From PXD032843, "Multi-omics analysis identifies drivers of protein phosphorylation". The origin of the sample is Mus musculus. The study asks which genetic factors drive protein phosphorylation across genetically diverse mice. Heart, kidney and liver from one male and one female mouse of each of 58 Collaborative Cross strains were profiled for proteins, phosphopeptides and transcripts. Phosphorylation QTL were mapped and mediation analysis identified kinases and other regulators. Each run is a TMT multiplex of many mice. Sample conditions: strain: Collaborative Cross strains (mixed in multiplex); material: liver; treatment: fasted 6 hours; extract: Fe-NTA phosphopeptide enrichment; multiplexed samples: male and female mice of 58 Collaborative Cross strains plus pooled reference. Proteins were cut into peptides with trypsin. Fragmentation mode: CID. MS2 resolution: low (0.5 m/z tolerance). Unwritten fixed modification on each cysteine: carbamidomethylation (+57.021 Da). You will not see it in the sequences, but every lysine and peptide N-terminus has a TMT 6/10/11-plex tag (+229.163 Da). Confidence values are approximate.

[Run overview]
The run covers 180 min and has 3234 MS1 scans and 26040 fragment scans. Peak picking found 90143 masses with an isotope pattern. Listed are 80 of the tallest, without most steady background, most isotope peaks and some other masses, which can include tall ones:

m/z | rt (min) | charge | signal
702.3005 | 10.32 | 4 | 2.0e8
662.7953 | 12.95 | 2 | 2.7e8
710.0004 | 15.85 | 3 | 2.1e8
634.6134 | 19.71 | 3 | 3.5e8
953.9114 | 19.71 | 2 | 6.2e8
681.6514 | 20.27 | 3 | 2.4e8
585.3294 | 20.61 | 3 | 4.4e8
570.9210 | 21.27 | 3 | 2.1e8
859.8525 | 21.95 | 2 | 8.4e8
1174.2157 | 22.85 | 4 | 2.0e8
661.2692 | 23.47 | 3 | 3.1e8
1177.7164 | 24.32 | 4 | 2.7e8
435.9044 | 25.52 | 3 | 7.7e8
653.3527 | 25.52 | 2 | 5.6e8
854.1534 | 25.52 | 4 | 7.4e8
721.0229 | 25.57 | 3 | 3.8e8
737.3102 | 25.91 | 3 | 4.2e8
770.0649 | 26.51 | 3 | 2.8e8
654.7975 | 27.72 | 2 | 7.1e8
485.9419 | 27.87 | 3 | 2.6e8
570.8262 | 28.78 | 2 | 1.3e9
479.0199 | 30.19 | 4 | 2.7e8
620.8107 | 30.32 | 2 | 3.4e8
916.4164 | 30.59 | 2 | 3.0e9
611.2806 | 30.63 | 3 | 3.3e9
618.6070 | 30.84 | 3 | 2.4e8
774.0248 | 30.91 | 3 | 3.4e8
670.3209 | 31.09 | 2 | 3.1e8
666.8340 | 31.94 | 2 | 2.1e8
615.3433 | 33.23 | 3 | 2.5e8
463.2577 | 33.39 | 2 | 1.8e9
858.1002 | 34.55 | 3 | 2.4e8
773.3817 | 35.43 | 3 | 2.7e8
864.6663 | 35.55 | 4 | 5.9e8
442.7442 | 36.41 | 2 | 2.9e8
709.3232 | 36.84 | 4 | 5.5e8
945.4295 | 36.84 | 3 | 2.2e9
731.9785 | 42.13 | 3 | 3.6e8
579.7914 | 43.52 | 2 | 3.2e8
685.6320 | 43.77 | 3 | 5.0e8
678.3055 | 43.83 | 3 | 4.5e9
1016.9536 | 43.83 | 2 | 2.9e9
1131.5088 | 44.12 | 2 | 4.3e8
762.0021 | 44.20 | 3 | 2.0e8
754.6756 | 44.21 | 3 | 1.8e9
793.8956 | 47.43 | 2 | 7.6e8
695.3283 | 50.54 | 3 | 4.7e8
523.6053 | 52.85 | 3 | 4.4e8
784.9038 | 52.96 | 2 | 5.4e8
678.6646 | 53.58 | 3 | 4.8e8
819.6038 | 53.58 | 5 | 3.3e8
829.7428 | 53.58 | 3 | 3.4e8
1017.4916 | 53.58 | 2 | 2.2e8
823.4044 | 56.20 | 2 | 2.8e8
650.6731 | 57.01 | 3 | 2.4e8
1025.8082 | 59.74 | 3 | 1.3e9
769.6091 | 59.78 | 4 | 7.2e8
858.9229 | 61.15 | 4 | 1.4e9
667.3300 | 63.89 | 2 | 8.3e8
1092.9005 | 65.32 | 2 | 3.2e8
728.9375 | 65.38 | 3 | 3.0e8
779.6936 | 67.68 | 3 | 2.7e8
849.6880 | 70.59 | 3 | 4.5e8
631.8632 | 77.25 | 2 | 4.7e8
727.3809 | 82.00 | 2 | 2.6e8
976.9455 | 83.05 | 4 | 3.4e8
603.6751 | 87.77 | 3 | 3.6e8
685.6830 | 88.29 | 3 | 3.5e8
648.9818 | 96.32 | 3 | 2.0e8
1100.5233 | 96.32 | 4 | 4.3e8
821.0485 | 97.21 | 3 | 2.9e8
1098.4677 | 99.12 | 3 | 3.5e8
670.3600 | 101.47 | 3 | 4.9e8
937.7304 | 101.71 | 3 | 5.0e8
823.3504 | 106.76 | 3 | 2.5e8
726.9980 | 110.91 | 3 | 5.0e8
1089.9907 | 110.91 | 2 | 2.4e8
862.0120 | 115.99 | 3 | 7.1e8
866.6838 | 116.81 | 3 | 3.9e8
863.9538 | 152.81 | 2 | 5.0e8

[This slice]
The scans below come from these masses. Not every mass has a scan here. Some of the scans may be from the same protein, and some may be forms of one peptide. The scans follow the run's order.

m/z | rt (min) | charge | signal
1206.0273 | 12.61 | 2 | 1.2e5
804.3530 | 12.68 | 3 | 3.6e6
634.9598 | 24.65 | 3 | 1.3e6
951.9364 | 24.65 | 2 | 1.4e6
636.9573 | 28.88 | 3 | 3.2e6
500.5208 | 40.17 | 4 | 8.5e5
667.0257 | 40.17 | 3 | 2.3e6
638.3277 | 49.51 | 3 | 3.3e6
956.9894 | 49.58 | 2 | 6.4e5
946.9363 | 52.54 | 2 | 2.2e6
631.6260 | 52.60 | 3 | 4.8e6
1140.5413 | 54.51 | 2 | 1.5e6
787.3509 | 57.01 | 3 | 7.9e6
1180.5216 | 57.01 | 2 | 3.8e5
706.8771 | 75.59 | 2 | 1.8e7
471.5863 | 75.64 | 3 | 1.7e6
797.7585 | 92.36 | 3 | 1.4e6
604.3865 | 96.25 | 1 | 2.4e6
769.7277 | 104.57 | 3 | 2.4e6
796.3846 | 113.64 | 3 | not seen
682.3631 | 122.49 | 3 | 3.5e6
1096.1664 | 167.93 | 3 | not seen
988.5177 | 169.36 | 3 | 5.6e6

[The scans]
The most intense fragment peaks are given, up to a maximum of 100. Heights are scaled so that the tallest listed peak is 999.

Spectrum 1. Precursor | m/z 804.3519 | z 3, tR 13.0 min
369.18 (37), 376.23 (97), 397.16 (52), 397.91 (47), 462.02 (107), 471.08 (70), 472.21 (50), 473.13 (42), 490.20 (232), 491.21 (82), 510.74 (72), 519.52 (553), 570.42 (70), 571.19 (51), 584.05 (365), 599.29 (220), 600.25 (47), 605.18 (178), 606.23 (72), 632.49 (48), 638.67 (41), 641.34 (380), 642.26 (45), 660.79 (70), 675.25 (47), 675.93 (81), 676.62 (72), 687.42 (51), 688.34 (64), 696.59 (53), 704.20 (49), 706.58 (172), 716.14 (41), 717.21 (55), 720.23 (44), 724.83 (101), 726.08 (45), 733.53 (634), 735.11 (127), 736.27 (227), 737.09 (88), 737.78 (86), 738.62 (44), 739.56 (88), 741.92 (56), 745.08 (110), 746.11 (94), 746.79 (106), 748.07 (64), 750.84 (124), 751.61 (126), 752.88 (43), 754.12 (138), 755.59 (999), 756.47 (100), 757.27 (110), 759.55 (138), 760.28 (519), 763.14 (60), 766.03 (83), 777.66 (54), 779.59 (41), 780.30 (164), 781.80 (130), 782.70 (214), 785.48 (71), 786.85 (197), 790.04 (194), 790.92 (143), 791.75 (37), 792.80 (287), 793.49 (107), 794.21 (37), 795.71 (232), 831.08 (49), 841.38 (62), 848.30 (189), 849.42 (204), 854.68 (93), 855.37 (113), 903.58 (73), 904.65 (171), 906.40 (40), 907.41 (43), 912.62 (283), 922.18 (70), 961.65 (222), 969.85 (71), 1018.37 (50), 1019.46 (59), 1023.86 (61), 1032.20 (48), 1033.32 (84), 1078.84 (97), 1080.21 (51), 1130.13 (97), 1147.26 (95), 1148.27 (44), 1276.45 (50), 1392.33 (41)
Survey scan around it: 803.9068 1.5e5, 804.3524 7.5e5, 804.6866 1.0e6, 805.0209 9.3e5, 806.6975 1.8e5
ID: QLQHGEDEDS(ph)DNEDNK
P(correct): 0.99
From: Myb-binding protein 1A (Mybbp1a, Q7TPV4)
Identified fragments: y1 376.23, b5²⁺ 397.16, y2 490.20, y2 M+1 491.21, b7²⁺ 519.52, b8²⁺ 584.05, b3 599.29, b3 M+1 600.25, y3 605.18, y3 M+1 606.23, y9-H3PO4²⁺ 638.67, b9²⁺ 641.34, b10-H3PO4²⁺ 675.93, y4-NH3 717.21, b10²⁺ 724.83, b11-H3PO4²⁺ 733.53, b4 or y10-H2O²⁺ 736.27, y10²⁺ 745.08, b11²⁺ 782.70, b5 793.49, y5 848.30, b13-H3PO4²⁺ 854.68, y9-H3PO4 1276.45

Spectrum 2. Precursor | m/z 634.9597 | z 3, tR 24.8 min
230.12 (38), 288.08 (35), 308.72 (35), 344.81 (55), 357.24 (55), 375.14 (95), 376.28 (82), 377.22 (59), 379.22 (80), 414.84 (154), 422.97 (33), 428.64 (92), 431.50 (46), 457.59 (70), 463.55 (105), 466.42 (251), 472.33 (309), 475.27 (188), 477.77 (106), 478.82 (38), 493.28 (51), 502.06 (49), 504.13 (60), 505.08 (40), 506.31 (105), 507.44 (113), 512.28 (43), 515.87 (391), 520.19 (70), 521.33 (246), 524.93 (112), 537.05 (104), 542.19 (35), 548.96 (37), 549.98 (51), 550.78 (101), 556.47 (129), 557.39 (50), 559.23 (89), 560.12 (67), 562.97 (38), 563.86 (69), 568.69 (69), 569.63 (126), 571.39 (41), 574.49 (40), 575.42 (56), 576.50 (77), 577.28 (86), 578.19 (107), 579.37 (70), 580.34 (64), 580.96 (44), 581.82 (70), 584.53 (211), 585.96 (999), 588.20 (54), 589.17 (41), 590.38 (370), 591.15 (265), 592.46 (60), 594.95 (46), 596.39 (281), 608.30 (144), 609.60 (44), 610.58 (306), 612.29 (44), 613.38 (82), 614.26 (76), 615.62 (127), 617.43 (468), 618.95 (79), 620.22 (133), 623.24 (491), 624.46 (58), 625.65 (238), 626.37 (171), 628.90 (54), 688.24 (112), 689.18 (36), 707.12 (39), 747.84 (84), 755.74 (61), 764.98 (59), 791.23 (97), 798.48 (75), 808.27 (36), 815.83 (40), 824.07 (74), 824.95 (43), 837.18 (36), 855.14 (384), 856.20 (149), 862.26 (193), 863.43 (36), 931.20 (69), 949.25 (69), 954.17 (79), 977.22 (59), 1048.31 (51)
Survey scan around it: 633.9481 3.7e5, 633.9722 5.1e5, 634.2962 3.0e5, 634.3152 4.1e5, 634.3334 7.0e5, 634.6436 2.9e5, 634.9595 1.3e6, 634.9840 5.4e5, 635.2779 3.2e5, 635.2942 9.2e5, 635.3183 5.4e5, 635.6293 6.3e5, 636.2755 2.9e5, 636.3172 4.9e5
ID: ESSTNNSVS(ph)PSESLR
P(correct): 0.99
From: Transducin-like enhancer protein 3 (Tle3, Q08122)
Identified fragments: y2 288.08, y3 375.14, y7-H3PO4²⁺ 379.22, y8-H3PO4²⁺ or y7²⁺ 428.64, y9-H3PO4²⁺ 472.33, b7²⁺ 475.27, y8²⁺ 477.77, y4 504.13, b8-H2O²⁺ 515.87, y9²⁺ 521.33, b8²⁺ 524.93, b9-H3PO4²⁺ 559.23, y10²⁺ 578.19, b9²⁺ 608.30, y6 688.24, y6 M+1 689.18, y7 855.14, y7 M+1 856.20, b6 862.26, b6 M+1 863.43, b7 949.25, y8 954.17, b8 1048.31

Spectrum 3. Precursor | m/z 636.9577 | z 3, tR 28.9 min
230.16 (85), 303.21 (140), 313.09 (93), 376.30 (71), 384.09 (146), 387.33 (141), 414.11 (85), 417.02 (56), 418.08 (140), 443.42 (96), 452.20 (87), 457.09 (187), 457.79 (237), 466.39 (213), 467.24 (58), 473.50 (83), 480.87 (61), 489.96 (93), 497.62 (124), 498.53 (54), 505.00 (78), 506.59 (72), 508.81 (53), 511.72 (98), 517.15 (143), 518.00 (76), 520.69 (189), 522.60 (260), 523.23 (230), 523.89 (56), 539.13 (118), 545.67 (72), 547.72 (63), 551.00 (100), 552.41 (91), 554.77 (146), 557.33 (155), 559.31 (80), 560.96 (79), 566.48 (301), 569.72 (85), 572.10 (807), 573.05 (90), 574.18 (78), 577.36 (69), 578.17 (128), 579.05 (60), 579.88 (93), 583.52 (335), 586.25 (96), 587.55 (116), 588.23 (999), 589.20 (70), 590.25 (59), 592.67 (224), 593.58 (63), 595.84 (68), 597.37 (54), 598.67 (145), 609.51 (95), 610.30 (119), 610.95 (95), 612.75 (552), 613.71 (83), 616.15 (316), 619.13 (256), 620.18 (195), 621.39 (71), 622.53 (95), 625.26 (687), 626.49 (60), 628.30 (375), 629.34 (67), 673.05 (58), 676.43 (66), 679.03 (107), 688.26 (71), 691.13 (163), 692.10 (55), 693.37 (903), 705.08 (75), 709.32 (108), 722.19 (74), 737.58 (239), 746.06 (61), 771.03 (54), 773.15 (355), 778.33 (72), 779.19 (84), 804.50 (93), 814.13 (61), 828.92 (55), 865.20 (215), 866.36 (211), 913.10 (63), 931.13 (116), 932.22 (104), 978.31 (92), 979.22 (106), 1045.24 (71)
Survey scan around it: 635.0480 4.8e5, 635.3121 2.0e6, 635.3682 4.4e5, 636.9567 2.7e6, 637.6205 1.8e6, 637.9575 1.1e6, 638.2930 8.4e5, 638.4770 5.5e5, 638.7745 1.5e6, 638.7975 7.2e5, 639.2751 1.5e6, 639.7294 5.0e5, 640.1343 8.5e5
ID: SGSGM(ox)S(ph)VISSSSVDQR
P(correct): 0.30
Other candidates: S(ph)GSGM(ox)SVISSSSVDQR, probability 0.30; SGS(ph)GM(ox)SVISSSSVDQR, probability 0.30
The site of the modification is ambiguous.
From: Intersectin-1 (Itsn1, Q9Z0R4)
Identified fragments, assuming the first: y2 303.21, y3 418.08, y9²⁺ 489.96, y10²⁺ 539.13, b10-H3PO4²⁺ 560.96, b9²⁺ 566.48, y5-H2O 586.25, y7 778.33, y9 978.31

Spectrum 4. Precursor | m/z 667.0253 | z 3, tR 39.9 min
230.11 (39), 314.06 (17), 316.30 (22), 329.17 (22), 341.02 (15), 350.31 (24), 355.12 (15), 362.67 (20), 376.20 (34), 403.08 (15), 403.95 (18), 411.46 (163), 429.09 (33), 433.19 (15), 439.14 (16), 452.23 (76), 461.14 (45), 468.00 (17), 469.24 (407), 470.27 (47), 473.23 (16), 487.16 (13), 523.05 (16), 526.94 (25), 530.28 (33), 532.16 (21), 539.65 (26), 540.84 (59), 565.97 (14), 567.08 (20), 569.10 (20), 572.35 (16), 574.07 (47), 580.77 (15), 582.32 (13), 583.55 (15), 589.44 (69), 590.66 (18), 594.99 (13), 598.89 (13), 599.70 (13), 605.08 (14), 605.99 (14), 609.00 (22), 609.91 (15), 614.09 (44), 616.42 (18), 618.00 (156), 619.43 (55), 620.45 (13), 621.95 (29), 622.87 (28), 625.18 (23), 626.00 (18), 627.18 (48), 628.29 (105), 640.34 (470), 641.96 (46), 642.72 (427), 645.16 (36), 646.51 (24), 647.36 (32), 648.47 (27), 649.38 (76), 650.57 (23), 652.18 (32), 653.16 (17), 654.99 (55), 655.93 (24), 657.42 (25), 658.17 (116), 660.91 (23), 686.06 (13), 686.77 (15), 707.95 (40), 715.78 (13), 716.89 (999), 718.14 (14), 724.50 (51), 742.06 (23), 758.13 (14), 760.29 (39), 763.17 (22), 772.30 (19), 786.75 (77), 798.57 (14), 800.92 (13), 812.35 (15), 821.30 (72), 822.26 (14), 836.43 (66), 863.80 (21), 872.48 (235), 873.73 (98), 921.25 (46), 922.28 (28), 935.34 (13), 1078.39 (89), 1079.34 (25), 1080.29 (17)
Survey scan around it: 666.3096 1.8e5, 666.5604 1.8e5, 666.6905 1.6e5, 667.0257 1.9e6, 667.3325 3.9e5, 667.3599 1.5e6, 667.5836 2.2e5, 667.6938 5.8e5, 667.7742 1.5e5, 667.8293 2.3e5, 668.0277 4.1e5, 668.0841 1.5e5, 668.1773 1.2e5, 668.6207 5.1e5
ID: VGT(ph)PTRPCPPPPGK
P(correct): 0.98
From: Epidermal growth factor receptor substrate 15 (Eps15, P42567)
Identified fragments: b1 329.17, y1 376.20, b3-H3PO4 469.24, b3-H3PO4 M+1 470.27, y3 530.28, y8²⁺ 539.65, b8-H3PO4²⁺ 540.84, b3 567.08, y9²⁺ 618.00, y4 627.18, y11²⁺ 716.89, b13-H3PO4²⁺ 763.17, y13-H3PO4²⁺ 786.75, y6 821.30, y6 M+1 822.26, b6 921.25, b6 M+1 922.28, y8 1078.39, y8 M+1 1079.34

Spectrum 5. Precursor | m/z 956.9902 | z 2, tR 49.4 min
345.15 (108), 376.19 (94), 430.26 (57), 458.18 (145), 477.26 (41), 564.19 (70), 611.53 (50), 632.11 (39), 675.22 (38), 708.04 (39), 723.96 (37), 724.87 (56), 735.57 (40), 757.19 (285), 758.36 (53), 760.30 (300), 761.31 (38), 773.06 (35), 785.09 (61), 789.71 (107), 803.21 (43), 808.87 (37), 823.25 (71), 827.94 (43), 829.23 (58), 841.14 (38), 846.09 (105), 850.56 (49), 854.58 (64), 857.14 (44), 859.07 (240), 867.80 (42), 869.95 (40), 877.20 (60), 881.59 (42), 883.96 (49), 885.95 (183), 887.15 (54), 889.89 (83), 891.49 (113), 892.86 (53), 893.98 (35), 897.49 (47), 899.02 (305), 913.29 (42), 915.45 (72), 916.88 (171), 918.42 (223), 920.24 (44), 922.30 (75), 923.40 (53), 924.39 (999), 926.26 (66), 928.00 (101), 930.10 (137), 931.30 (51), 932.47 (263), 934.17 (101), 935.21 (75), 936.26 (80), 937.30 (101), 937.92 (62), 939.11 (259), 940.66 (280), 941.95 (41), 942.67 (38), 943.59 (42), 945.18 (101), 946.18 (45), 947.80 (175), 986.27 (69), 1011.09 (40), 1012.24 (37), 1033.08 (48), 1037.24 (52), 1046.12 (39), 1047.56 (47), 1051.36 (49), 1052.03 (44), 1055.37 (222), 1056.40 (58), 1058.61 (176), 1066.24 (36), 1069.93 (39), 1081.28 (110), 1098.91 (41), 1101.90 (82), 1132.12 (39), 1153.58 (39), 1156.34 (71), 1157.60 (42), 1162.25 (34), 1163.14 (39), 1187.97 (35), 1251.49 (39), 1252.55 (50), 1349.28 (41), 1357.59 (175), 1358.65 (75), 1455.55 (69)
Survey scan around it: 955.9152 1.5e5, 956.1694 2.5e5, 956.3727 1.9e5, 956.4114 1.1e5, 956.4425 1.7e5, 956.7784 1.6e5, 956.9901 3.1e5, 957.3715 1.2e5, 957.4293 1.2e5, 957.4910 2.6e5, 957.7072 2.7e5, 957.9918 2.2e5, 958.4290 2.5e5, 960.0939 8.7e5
ID: DIPSDTQS(ph)PVSTK
P(correct): 0.90
Other candidates: DIPSDT(ph)QSPVSTK, probability 0.05
The site of the modification is ambiguous.
From: Myb-binding protein 1A (Mybbp1a, Q7TPV4)
Identified fragments, assuming the first: b1 345.15, y1 376.19, b2 458.18, y2 477.26, y3 564.19, b5 757.19, b5 M+1 758.36, y5 760.30, y5 M+1 761.31, prec-H2O²⁺ 947.80, b7 986.27, y7 or b8-H3PO4 1055.37, y8-H3PO4 1058.61, b10-H3PO4 1251.49, y11-H3PO4 1357.59, y11-H3PO4 M+1 1358.65, y11 1455.55

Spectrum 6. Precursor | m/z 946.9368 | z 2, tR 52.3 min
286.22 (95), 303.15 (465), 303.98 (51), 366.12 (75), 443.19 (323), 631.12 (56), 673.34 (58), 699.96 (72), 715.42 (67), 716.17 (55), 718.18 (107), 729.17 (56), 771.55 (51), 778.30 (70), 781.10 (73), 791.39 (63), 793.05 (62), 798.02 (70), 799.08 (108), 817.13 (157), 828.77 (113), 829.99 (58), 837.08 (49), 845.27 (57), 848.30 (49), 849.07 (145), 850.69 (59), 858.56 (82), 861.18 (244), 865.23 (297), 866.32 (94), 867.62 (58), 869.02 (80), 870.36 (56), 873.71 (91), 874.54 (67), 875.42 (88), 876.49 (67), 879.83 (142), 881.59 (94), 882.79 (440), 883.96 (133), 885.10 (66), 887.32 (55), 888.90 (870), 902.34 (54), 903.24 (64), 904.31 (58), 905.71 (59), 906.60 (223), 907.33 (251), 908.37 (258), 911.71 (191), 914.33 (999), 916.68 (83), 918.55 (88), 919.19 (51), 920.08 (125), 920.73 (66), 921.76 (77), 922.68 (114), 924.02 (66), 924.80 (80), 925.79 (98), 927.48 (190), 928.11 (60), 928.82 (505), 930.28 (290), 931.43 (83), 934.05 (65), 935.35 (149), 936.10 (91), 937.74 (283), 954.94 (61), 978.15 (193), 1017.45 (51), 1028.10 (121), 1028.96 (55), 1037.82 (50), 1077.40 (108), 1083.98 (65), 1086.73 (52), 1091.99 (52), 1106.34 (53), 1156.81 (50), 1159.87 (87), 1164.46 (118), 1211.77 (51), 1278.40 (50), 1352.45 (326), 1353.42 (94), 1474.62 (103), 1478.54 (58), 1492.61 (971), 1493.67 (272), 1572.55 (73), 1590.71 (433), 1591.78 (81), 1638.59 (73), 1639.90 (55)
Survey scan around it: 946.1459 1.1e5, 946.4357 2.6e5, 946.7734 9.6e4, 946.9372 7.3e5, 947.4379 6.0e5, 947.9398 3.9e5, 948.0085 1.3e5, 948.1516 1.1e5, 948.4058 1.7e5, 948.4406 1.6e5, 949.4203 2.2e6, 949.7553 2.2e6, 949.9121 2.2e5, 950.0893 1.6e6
ID: SGS(ph)GMSVISSSSVDQR
P(correct): 0.80
Other candidates: S(ph)GSGMSVISSSSVDQR, probability 0.15
The site of the modification is ambiguous.
From: Intersectin-1 (Itsn1, Q9Z0R4)
Identified fragments, assuming the first: y2 303.15, b3-H3PO4 443.19, b5-H3PO4 631.12, b6-H3PO4 718.18, b5 729.17, y7 778.30, b6-H2O 798.02, b7-H3PO4 817.13, y8-NH3 848.30, y8 865.23, y8 M+1 866.32, a7 887.32, b8-H3PO4 930.28, b8-H3PO4 M+1 931.43, prec-H2O²⁺ 937.74, y9 978.15, b9-H3PO4 1017.45, b8 1028.10, b8 M+1 1028.96, y10 1077.40, y11 1164.46, y13 1352.45, y13 M+1 1353.42, y15-H3PO4 1478.54, b14-H3PO4 1492.61, b14-H3PO4 M+1 1493.67, b14-H2O 1572.55, b14 1590.71, b14 M+1 1591.78

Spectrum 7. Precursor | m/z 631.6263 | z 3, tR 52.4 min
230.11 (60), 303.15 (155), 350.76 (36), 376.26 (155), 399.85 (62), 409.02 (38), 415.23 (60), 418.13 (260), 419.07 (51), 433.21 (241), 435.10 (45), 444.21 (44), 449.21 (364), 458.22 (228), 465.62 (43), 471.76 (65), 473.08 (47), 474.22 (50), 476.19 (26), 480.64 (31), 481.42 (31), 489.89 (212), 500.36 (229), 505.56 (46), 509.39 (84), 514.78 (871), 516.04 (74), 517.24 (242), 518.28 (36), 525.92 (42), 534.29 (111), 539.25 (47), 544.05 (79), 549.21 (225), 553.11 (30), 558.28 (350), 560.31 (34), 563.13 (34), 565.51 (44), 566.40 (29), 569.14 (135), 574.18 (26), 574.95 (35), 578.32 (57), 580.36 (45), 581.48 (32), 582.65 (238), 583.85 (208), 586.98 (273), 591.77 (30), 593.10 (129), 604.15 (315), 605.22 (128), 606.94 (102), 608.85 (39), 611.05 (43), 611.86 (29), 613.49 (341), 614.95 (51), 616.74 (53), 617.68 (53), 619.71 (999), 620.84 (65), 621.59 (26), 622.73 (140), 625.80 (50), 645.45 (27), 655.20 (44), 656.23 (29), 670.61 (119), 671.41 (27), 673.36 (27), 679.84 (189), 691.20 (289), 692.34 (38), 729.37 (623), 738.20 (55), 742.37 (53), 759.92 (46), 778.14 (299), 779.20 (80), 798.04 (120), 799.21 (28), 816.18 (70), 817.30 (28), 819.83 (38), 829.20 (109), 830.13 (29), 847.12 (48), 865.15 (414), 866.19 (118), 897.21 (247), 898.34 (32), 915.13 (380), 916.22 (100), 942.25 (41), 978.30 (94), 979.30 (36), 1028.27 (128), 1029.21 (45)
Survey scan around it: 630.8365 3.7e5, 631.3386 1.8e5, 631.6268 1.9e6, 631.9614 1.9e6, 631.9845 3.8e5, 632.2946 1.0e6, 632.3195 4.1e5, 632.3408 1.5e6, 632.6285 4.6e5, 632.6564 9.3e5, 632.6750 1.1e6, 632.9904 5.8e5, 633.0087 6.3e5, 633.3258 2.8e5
ID: SGS(ph)GMSVISSSSVDQR
P(correct): 0.45
Other candidates: S(ph)GSGMSVISSSSVDQR, probability 0.45; SGSGMS(ph)VISSSSVDQR, probability 0.05
The site of the modification is ambiguous.
From: Intersectin-1 (Itsn1, Q9Z0R4)
Identified fragments, assuming the first: y2 303.15, y3 418.13, y3 M+1 419.07, y8²⁺ 433.21, y9²⁺ 489.89, b9-H3PO4²⁺ 509.39, b8²⁺ 514.78, y4 517.24, y4 M+1 518.28, b9-H2O²⁺ 549.21, b9²⁺ 558.28, y11²⁺ 582.65, y5 604.15, y5 M+1 605.22, b12-H2O²⁺ 679.84, y6 691.20, y6 M+1 692.34, b13-H2O²⁺ or b5 729.37, y7 778.14, y7 M+1 779.20, b6 816.18, y8 865.15, y8 M+1 866.19, b7-H2O 897.21, b7-H2O M+1 898.34, b7 915.13, b7 M+1 916.22, y9 978.30, y9 M+1 979.30, b8 1028.27, b8 M+1 1029.21

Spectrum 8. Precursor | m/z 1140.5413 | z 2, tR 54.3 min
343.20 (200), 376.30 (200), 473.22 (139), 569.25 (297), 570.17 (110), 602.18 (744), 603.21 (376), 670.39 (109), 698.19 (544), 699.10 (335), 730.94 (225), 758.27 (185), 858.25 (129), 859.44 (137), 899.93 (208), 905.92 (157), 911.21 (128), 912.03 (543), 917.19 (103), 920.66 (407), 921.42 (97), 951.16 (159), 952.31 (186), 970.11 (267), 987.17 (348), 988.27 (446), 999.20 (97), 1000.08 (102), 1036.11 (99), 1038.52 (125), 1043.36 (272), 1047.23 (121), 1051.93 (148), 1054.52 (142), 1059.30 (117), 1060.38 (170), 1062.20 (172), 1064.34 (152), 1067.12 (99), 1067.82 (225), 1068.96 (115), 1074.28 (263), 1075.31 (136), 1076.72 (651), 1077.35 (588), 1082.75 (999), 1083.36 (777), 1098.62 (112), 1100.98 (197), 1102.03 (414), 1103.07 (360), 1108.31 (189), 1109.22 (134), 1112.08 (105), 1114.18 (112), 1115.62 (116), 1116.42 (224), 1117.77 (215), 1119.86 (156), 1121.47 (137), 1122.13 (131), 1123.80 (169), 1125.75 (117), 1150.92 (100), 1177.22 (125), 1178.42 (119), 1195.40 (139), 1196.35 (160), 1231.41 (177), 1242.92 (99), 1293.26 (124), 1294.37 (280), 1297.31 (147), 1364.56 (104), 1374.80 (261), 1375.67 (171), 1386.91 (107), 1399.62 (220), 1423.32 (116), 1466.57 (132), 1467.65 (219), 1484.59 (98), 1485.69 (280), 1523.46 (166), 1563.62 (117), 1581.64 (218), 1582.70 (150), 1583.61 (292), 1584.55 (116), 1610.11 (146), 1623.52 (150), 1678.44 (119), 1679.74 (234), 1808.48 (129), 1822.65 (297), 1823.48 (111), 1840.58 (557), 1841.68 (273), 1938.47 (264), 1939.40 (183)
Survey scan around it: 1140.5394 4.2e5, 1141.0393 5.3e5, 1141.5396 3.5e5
ID: LPEEPSS(ph)EDEQQPEK
P(correct): 0.65
Other candidates: LPEEPS(ph)SEDEQQPEK, probability 0.35
The site of the modification is ambiguous.
From: Intersectin-1 (Itsn1, Q9Z0R4)
Identified fragments, assuming the first: b1 343.20, y1 376.30, b3 569.25, b3 M+1 570.17, y3 602.18, y3 M+1 603.21, b4 698.19, y5 858.25, y13²⁺ or y14-H3PO4²⁺ 920.66, y6 987.17, b9-H3PO4 1195.40, y8 1231.41, b9 1293.26, y11-H3PO4 1484.59, b12 1678.44, y13 1840.58, y13 M+1 1841.68

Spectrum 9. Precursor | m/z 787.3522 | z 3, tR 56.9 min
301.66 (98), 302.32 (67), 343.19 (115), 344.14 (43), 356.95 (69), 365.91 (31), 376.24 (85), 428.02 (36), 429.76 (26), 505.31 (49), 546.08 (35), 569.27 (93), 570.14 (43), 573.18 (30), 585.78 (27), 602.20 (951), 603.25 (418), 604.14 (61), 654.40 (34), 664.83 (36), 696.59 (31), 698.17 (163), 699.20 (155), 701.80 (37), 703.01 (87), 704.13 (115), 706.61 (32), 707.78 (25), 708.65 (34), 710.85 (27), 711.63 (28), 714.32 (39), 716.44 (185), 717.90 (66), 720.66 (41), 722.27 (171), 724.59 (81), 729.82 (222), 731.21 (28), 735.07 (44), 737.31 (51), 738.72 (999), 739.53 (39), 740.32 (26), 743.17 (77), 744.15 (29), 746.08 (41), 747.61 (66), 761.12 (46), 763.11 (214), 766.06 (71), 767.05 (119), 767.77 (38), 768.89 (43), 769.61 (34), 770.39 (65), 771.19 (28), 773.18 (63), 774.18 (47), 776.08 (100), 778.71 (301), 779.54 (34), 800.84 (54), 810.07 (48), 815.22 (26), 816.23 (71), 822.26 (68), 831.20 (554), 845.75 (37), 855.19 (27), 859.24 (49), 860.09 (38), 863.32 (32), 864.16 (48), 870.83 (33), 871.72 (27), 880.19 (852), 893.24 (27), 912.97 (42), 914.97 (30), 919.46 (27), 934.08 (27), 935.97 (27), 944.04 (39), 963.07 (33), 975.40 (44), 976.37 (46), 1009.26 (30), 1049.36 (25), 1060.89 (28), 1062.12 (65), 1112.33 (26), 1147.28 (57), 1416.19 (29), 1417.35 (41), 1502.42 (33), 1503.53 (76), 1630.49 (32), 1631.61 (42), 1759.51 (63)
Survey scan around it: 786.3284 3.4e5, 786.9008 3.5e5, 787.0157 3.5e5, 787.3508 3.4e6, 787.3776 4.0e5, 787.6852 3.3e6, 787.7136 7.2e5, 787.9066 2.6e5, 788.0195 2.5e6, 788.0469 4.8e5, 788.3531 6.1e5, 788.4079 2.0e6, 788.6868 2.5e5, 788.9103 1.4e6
ID: LPEEPS(ph)S(ph)EDEQQPEK
P(correct): 0.99
From: Intersectin-1 (Itsn1, Q9Z0R4)
Identified fragments: y3²⁺ 301.66, b1 343.19, y1 376.24, y2 505.31, b3 569.27, b3 M+1 570.14, y3 602.20, y3 M+1 603.25, b4 698.17, b10-H3PO4²⁺ 703.01, b11-H3PO4²⁺ 767.05, b12²⁺ 880.19, b10 1502.42, b11 1630.49

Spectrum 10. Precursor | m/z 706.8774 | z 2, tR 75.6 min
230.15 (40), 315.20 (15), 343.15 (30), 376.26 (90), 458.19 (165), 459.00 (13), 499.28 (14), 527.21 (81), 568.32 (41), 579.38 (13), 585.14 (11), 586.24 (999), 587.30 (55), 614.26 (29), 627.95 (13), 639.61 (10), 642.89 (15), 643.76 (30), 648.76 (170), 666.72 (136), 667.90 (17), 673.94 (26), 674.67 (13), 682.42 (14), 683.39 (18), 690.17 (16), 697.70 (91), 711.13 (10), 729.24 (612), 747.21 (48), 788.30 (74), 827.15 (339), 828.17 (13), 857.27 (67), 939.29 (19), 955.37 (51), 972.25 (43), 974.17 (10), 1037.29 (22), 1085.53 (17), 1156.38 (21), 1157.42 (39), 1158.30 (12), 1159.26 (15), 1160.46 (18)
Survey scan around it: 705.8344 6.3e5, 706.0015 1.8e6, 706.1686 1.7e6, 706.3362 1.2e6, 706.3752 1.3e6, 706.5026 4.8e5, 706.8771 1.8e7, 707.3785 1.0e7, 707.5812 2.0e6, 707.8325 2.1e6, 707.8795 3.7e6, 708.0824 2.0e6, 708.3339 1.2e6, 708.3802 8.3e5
ID: LDS(ph)SDPLK
P(correct): 0.85
Other candidates: LDSS(ph)DPLK, probability 0.10
The site of the modification is ambiguous.
From: Epidermal growth factor receptor substrate 15 (Eps15, P42567)
Identified fragments, assuming the first: b1 343.15, y1 376.26, b2 458.19, b2 M+1 459.00, b3-H3PO4 527.21, y3-H2O 568.32, y3 586.24, y3 M+1 587.30, b4-H3PO4 614.26, prec-H2O²⁺ 697.70, b5-H3PO4 729.24, y5 788.30, b5 827.15, b5 M+1 828.17, y6-H3PO4 857.27, b7-H3PO4 939.29, y6 955.37, y7-H3PO4 972.25, b7 1037.29

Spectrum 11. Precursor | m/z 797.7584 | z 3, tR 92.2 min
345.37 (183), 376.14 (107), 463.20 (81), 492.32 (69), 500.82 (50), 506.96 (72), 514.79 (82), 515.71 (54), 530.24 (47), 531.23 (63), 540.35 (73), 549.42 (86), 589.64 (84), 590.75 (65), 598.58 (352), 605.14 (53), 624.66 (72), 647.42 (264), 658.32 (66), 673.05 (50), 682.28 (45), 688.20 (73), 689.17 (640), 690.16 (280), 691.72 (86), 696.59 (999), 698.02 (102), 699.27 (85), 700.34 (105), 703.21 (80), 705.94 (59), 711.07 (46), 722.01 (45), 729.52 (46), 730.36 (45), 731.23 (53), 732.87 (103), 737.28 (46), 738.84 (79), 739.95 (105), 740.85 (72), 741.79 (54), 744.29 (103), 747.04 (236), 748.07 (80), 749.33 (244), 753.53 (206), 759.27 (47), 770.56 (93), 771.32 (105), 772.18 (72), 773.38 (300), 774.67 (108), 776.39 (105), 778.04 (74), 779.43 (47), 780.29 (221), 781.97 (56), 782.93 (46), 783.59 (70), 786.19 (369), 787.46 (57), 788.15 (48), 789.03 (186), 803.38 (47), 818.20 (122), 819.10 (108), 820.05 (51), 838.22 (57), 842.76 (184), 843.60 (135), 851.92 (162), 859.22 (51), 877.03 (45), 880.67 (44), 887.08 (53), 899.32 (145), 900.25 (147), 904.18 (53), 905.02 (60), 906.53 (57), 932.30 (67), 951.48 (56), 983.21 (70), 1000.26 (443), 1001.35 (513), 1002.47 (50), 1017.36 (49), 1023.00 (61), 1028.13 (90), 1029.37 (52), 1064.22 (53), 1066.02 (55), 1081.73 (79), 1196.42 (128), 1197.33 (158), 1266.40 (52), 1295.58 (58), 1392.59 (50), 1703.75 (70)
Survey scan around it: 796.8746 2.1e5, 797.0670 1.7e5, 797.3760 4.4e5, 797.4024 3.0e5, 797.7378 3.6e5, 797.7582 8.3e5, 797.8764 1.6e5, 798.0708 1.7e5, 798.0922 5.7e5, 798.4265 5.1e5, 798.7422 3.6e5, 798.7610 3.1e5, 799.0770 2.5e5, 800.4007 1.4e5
ID: LSQVNGATPVS(ph)PIEPESK
P(correct): 0.99
From: Myb-binding protein 1A (Mybbp1a, Q7TPV4)
Identified fragments: y1 376.14, y2 463.20, y7²⁺ 514.79, a3 530.24, b9²⁺ or y8-H3PO4²⁺ 549.42, b10-H2O²⁺ 589.64, y10-H3PO4²⁺ or y9²⁺ 647.42, y4 689.17, y4 M+1 690.16, y10²⁺ 696.59, y11²⁺ 747.04, b5 771.32, y12-H2O²⁺ 773.38, y5 818.20, b14-H2O²⁺ 842.76, b14²⁺ 851.92, b7 899.32, b15²⁺ 900.25, y16-H3PO4²⁺ 932.30, b8 1000.26, b10 or y9-H3PO4 1196.42

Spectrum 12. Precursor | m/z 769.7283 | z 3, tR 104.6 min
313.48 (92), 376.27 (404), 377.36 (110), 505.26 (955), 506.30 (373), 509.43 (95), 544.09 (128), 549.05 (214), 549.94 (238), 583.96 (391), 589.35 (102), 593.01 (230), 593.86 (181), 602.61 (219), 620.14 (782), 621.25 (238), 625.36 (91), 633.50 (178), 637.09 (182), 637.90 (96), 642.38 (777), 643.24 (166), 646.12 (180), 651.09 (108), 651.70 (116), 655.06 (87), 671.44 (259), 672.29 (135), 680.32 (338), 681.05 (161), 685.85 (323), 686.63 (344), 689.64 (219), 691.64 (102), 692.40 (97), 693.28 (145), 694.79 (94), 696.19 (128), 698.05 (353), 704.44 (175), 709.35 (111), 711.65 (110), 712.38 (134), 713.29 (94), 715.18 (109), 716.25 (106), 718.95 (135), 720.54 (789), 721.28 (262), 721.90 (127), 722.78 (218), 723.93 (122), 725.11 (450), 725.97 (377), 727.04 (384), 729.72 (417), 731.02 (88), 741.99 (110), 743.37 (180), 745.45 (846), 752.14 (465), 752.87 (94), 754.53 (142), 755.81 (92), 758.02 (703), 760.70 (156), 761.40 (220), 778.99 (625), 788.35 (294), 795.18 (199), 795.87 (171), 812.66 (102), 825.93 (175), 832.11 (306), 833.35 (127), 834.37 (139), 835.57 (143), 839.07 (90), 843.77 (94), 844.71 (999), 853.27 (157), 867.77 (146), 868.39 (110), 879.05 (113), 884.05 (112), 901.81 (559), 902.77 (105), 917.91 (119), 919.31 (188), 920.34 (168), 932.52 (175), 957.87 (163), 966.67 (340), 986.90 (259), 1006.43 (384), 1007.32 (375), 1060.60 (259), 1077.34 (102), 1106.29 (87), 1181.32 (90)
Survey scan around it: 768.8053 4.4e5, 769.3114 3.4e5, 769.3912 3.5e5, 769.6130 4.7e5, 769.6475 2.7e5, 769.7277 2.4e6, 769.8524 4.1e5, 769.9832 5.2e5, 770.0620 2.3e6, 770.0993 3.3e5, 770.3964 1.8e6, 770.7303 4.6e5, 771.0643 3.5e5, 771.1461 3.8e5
ID: RGSISSMS(ph)SVSSVLDEK
P(correct): 0.55
Other candidates: RGSISSMSS(ph)VSSVLDEK, probability 0.30; RGSISS(ph)MSSVSSVLDEK, probability 0.05; RGSISSMSSVS(ph)SVLDEK, probability 0.05
The site of the modification is ambiguous.
From: Rabenosyn-5 (Rbsn, Q80Y56)
Identified fragments, assuming the first: y1 376.27, y1 M+1 377.36, y2 505.26, y2 M+1 506.30, b8-H3PO4²⁺ 509.43, y3 620.14, y3 M+1 621.25, y10²⁺ 680.32, b11²⁺ 694.79, b14²⁺ 844.71, b15²⁺ 901.81, y6 919.31, b16²⁺ 966.67, y7 1006.43

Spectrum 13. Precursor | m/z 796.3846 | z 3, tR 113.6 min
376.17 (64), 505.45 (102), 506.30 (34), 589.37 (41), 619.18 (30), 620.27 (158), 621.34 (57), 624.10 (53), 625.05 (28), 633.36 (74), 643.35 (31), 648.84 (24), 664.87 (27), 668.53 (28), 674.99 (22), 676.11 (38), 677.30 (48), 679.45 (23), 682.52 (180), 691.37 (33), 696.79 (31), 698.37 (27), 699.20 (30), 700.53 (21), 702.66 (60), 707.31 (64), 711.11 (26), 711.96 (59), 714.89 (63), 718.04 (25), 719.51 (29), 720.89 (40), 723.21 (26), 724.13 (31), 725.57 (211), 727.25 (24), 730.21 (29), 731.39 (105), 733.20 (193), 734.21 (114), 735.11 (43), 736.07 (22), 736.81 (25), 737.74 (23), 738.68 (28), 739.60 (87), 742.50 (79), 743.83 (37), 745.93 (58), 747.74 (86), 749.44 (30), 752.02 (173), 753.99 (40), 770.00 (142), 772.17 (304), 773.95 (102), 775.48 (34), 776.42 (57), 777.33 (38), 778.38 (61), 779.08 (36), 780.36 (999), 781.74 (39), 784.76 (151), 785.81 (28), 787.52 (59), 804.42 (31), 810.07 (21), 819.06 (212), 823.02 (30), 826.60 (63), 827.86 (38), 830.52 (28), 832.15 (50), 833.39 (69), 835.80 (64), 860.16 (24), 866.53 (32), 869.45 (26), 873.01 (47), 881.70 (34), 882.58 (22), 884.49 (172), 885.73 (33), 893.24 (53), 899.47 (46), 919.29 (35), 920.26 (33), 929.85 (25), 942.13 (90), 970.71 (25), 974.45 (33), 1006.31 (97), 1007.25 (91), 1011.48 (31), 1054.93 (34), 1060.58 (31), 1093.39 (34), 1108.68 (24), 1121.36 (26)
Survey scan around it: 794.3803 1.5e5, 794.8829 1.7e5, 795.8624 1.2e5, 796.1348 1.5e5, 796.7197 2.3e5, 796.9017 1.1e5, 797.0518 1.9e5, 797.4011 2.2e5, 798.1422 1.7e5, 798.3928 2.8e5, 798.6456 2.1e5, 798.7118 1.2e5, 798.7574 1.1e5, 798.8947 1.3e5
ID: RGSISSMS(ph)S(ph)VSSVLDEK
P(correct): 0.15
Other candidates: RGSISS(ph)MS(ph)SVSSVLDEK, probability 0.10; RGSISS(ph)MSS(ph)VSSVLDEK, probability 0.10; RGSISSMS(ph)SVS(ph)SVLDEK, probability 0.10
The site of the modification is ambiguous.
From: Rabenosyn-5 (Rbsn, Q80Y56), if the peptide is right
Identified fragments, assuming the first: y1 376.17, y2 505.45, y2 M+1 506.30, y3 620.27, y3 M+1 621.34, b4 643.35, y4 733.20, y4 M+1 734.21, y12-H3PO4²⁺ 780.36, b14²⁺ 884.49, b15²⁺ 942.13, b16²⁺ or y7 1006.31

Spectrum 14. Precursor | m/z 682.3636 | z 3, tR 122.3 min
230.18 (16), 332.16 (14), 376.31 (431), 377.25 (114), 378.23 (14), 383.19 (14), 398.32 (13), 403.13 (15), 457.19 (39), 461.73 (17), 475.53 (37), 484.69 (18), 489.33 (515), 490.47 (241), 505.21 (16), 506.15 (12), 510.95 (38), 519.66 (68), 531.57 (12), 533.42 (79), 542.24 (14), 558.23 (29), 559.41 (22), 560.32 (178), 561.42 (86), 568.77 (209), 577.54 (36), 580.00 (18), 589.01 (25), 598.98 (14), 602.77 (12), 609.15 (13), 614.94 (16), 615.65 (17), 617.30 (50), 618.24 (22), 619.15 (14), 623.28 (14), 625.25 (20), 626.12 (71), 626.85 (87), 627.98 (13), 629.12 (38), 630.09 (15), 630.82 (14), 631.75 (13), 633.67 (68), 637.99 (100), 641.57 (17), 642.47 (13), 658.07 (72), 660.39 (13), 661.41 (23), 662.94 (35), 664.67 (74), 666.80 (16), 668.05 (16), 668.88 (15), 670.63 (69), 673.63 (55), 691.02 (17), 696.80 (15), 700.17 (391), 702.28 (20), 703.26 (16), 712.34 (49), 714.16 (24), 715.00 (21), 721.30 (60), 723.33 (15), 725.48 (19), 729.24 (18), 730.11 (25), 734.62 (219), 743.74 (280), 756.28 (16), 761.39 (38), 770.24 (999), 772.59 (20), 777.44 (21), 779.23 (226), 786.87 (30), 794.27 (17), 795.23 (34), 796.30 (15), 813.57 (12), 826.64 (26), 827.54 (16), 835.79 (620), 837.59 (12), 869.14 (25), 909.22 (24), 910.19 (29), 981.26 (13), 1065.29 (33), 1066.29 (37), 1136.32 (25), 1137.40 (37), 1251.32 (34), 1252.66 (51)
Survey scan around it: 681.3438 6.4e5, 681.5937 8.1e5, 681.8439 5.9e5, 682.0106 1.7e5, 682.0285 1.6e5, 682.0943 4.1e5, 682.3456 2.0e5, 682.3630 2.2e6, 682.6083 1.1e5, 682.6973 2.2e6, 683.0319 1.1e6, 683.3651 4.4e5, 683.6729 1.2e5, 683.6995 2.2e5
ID: NITGSS(ph)PVADFSAIK
P(correct): 0.98
From: Epidermal growth factor receptor substrate 15 (Eps15, P42567)
Identified fragments: y1 376.31, y1 M+1 377.25, b2 457.19, y2 489.33, b8²⁺ 533.42, b3 558.23, y3 560.32, y3 M+1 561.42, b9²⁺ 568.77, b10-H3PO4²⁺ 577.54, y9²⁺ 589.01, b11²⁺ 700.17, b5 702.28, b13-H3PO4²⁺ 730.11, b12-H2O²⁺ 734.62, b12²⁺ 743.74, b13-H2O²⁺ 770.24, y5-NH3 777.44, b13²⁺ 779.23, b14²⁺ 835.79

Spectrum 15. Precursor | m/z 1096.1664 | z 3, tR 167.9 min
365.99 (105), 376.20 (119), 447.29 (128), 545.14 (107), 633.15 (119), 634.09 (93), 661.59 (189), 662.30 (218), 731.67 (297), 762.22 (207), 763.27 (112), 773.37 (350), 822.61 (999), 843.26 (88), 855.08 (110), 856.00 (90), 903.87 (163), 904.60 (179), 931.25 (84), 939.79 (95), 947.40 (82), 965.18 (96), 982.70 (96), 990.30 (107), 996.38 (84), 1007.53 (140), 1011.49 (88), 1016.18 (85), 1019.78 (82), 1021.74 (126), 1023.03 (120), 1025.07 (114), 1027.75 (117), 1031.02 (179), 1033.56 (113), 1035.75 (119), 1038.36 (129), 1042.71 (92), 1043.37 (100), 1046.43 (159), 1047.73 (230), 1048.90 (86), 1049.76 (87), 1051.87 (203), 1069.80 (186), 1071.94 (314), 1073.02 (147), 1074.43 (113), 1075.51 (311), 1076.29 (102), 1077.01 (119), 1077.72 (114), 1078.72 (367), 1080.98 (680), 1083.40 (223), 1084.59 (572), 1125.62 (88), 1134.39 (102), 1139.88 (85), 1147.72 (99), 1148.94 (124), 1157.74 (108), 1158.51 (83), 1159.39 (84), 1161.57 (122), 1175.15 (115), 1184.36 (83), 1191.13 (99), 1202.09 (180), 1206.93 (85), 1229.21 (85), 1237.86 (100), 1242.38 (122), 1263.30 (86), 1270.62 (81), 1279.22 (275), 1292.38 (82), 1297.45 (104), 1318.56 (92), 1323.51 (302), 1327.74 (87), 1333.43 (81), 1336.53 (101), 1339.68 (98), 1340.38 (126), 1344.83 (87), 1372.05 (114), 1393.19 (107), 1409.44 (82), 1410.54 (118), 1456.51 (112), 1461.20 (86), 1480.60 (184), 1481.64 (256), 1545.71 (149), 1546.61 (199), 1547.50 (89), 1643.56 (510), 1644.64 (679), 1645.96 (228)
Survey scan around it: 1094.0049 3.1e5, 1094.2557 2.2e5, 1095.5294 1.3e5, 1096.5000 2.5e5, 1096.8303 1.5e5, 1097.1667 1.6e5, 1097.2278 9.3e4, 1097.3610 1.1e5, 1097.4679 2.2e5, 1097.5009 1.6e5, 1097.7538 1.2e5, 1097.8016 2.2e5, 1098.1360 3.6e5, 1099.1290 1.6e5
ID: EADPSNFANFSAYPS(ph)EEDMIEWAK
P(correct): 0.98
From: Epidermal growth factor receptor substrate 15 (Eps15, P42567)
Identified fragments: y1 376.20, y2 447.29, b3 545.14, y3 633.15, y4 762.22, y4 M+1 763.27, y11-H3PO4²⁺ 773.37, b13²⁺ 822.61, b6 843.26, y12²⁺ 903.87, y14²⁺ 982.70, b7 990.30, y15-H3PO4²⁺ 1007.53, b8-H2O 1043.37, b17²⁺ 1083.40, y17²⁺ 1148.94, y20²⁺ 1323.51, b21²⁺ 1327.74, b11 1409.44, b12 1480.60, y11-H3PO4 1545.71, y10 1546.61, y10 M+1 1547.50, y11 1643.56

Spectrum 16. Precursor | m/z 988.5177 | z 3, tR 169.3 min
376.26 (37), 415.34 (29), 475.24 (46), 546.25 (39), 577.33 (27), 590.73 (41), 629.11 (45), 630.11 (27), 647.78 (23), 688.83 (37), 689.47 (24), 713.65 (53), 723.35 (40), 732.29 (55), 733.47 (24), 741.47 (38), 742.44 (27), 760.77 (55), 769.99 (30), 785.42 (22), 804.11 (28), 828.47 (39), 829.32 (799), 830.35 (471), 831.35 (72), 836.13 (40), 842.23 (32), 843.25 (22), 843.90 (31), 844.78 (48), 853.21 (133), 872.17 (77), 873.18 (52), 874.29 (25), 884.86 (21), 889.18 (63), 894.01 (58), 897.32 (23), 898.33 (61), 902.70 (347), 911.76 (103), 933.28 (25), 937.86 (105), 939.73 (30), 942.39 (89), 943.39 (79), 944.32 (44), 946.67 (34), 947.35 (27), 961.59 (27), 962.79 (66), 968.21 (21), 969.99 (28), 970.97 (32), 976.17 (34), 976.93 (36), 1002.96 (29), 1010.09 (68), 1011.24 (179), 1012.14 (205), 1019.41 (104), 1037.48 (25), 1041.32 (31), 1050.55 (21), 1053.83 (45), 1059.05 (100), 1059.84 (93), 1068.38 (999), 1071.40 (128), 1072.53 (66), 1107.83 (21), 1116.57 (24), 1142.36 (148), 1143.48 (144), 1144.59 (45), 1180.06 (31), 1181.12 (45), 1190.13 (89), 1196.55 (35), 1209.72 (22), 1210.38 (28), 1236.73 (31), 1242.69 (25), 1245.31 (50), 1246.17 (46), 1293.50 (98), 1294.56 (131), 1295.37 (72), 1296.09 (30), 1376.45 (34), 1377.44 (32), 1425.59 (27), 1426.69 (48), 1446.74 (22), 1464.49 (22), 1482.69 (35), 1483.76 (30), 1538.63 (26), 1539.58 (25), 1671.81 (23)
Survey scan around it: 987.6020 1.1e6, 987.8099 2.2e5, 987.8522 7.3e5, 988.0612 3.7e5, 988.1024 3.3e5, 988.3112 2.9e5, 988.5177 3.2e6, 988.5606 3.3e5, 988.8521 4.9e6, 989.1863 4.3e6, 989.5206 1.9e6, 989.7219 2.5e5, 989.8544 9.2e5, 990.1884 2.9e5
ID: FHDSSS(ph)PLLTSGPSVAELPWAVK
P(correct): 0.55
Other candidates: FHDSS(ph)SPLLTSGPSVAELPWAVK, probability 0.25; FHDS(ph)SSPLLTSGPSVAELPWAVK, probability 0.20
The site of the modification is ambiguous.
From: Epidermal growth factor receptor substrate 15 (Eps15, P42567)
Identified fragments, assuming the first: y2 475.24, y3 546.25, b3 629.11, y5 829.32, y5 M+1 830.35, b14-H2O²⁺ or b14-NH3²⁺ 853.21, b6-H3PO4 872.17, b6-H3PO4 M+1 873.18, b15-H2O²⁺ 902.70, b15²⁺ 911.76, b16-H2O²⁺ 937.86, y6 942.39, b17²⁺ 1011.24, b18-H3PO4²⁺ 1019.41, b18-H2O²⁺ 1059.05, b18²⁺ 1068.38, y7 1071.40, y7 M+1 1072.53, y8 1142.36, b9 1293.50, b22²⁺ or y22²⁺ 1294.56, b10-H2O 1376.45, b10-H2O M+1 1377.44, y11 1425.59, y12 1482.69, y12 M+1 1483.76, b12 1538.63, b12 M+1 1539.58

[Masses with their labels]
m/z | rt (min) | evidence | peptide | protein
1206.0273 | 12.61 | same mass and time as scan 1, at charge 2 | QLQHGEDEDS(ph)DNEDNK | Mybbp1a
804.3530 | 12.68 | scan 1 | QLQHGEDEDS(ph)DNEDNK | Mybbp1a
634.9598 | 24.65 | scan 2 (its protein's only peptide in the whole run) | ESSTNNSVS(ph)PSESLR | Tle3 (rests on one peptide)
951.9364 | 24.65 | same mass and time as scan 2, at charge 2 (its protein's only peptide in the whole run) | ESSTNNSVS(ph)PSESLR | Tle3 (rests on one peptide)
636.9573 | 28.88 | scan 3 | SGSGM(ox)S(ph)VISSSSVDQR (site uncertain) | Itsn1
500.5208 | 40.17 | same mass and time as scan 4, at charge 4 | VGT(ph)PTRPCPPPPGK | Eps15
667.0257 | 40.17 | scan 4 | VGT(ph)PTRPCPPPPGK | Eps15
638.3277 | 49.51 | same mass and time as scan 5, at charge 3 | DIPSDTQS(ph)PVSTK (site uncertain) | Mybbp1a
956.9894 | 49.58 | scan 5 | DIPSDTQS(ph)PVSTK (site uncertain) | Mybbp1a
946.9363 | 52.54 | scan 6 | SGS(ph)GMSVISSSSVDQR (site uncertain) | Itsn1
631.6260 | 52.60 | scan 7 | SGS(ph)GMSVISSSSVDQR (site uncertain) | Itsn1
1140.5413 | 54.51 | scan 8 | LPEEPSS(ph)EDEQQPEK (site uncertain) | Itsn1
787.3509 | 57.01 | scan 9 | LPEEPS(ph)S(ph)EDEQQPEK | Itsn1
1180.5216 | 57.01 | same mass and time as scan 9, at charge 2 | LPEEPS(ph)S(ph)EDEQQPEK | Itsn1
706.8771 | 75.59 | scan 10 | LDS(ph)SDPLK (site uncertain) | Eps15
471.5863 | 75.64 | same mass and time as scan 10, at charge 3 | LDS(ph)SDPLK (site uncertain) | Eps15
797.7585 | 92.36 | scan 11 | LSQVNGATPVS(ph)PIEPESK | Mybbp1a
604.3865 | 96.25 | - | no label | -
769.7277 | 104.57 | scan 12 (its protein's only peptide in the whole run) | RGSISSMS(ph)SVSSVLDEK (site uncertain) | Rbsn (rests on one peptide)
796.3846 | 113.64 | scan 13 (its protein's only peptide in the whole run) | RGSISSMS(ph)S(ph)VSSVLDEK (only a guess) | Rbsn, if the peptide is right (rests on one peptide)
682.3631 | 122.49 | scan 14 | NITGSS(ph)PVADFSAIK | Eps15
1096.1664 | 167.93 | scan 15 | EADPSNFANFSAYPS(ph)EEDMIEWAK | Eps15
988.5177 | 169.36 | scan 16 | FHDSSS(ph)PLLTSGPSVAELPWAVK (site uncertain) | Eps15

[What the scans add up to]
- Scans 1, 5 and 11: 3 peptides of Myb-binding protein 1A (Mybbp1a, Q7TPV4). These scans cover residues 713-728, 1157-1169 and 1270-1287 of its 1344 residues.
- Scans 3, 6, 7, 8 and 9: 2 peptides of Intersectin-1 (Itsn1, Q9Z0R4). These scans cover residues 313-343 of its 1714 residues.
- Scans 4, 10, 14, 15 and 16: 5 peptides of Epidermal growth factor receptor substrate 15 (Eps15, P42567). These scans cover residues 103-125, 319-333, 777-790, 796-803 and 838-861 of its 897 residues.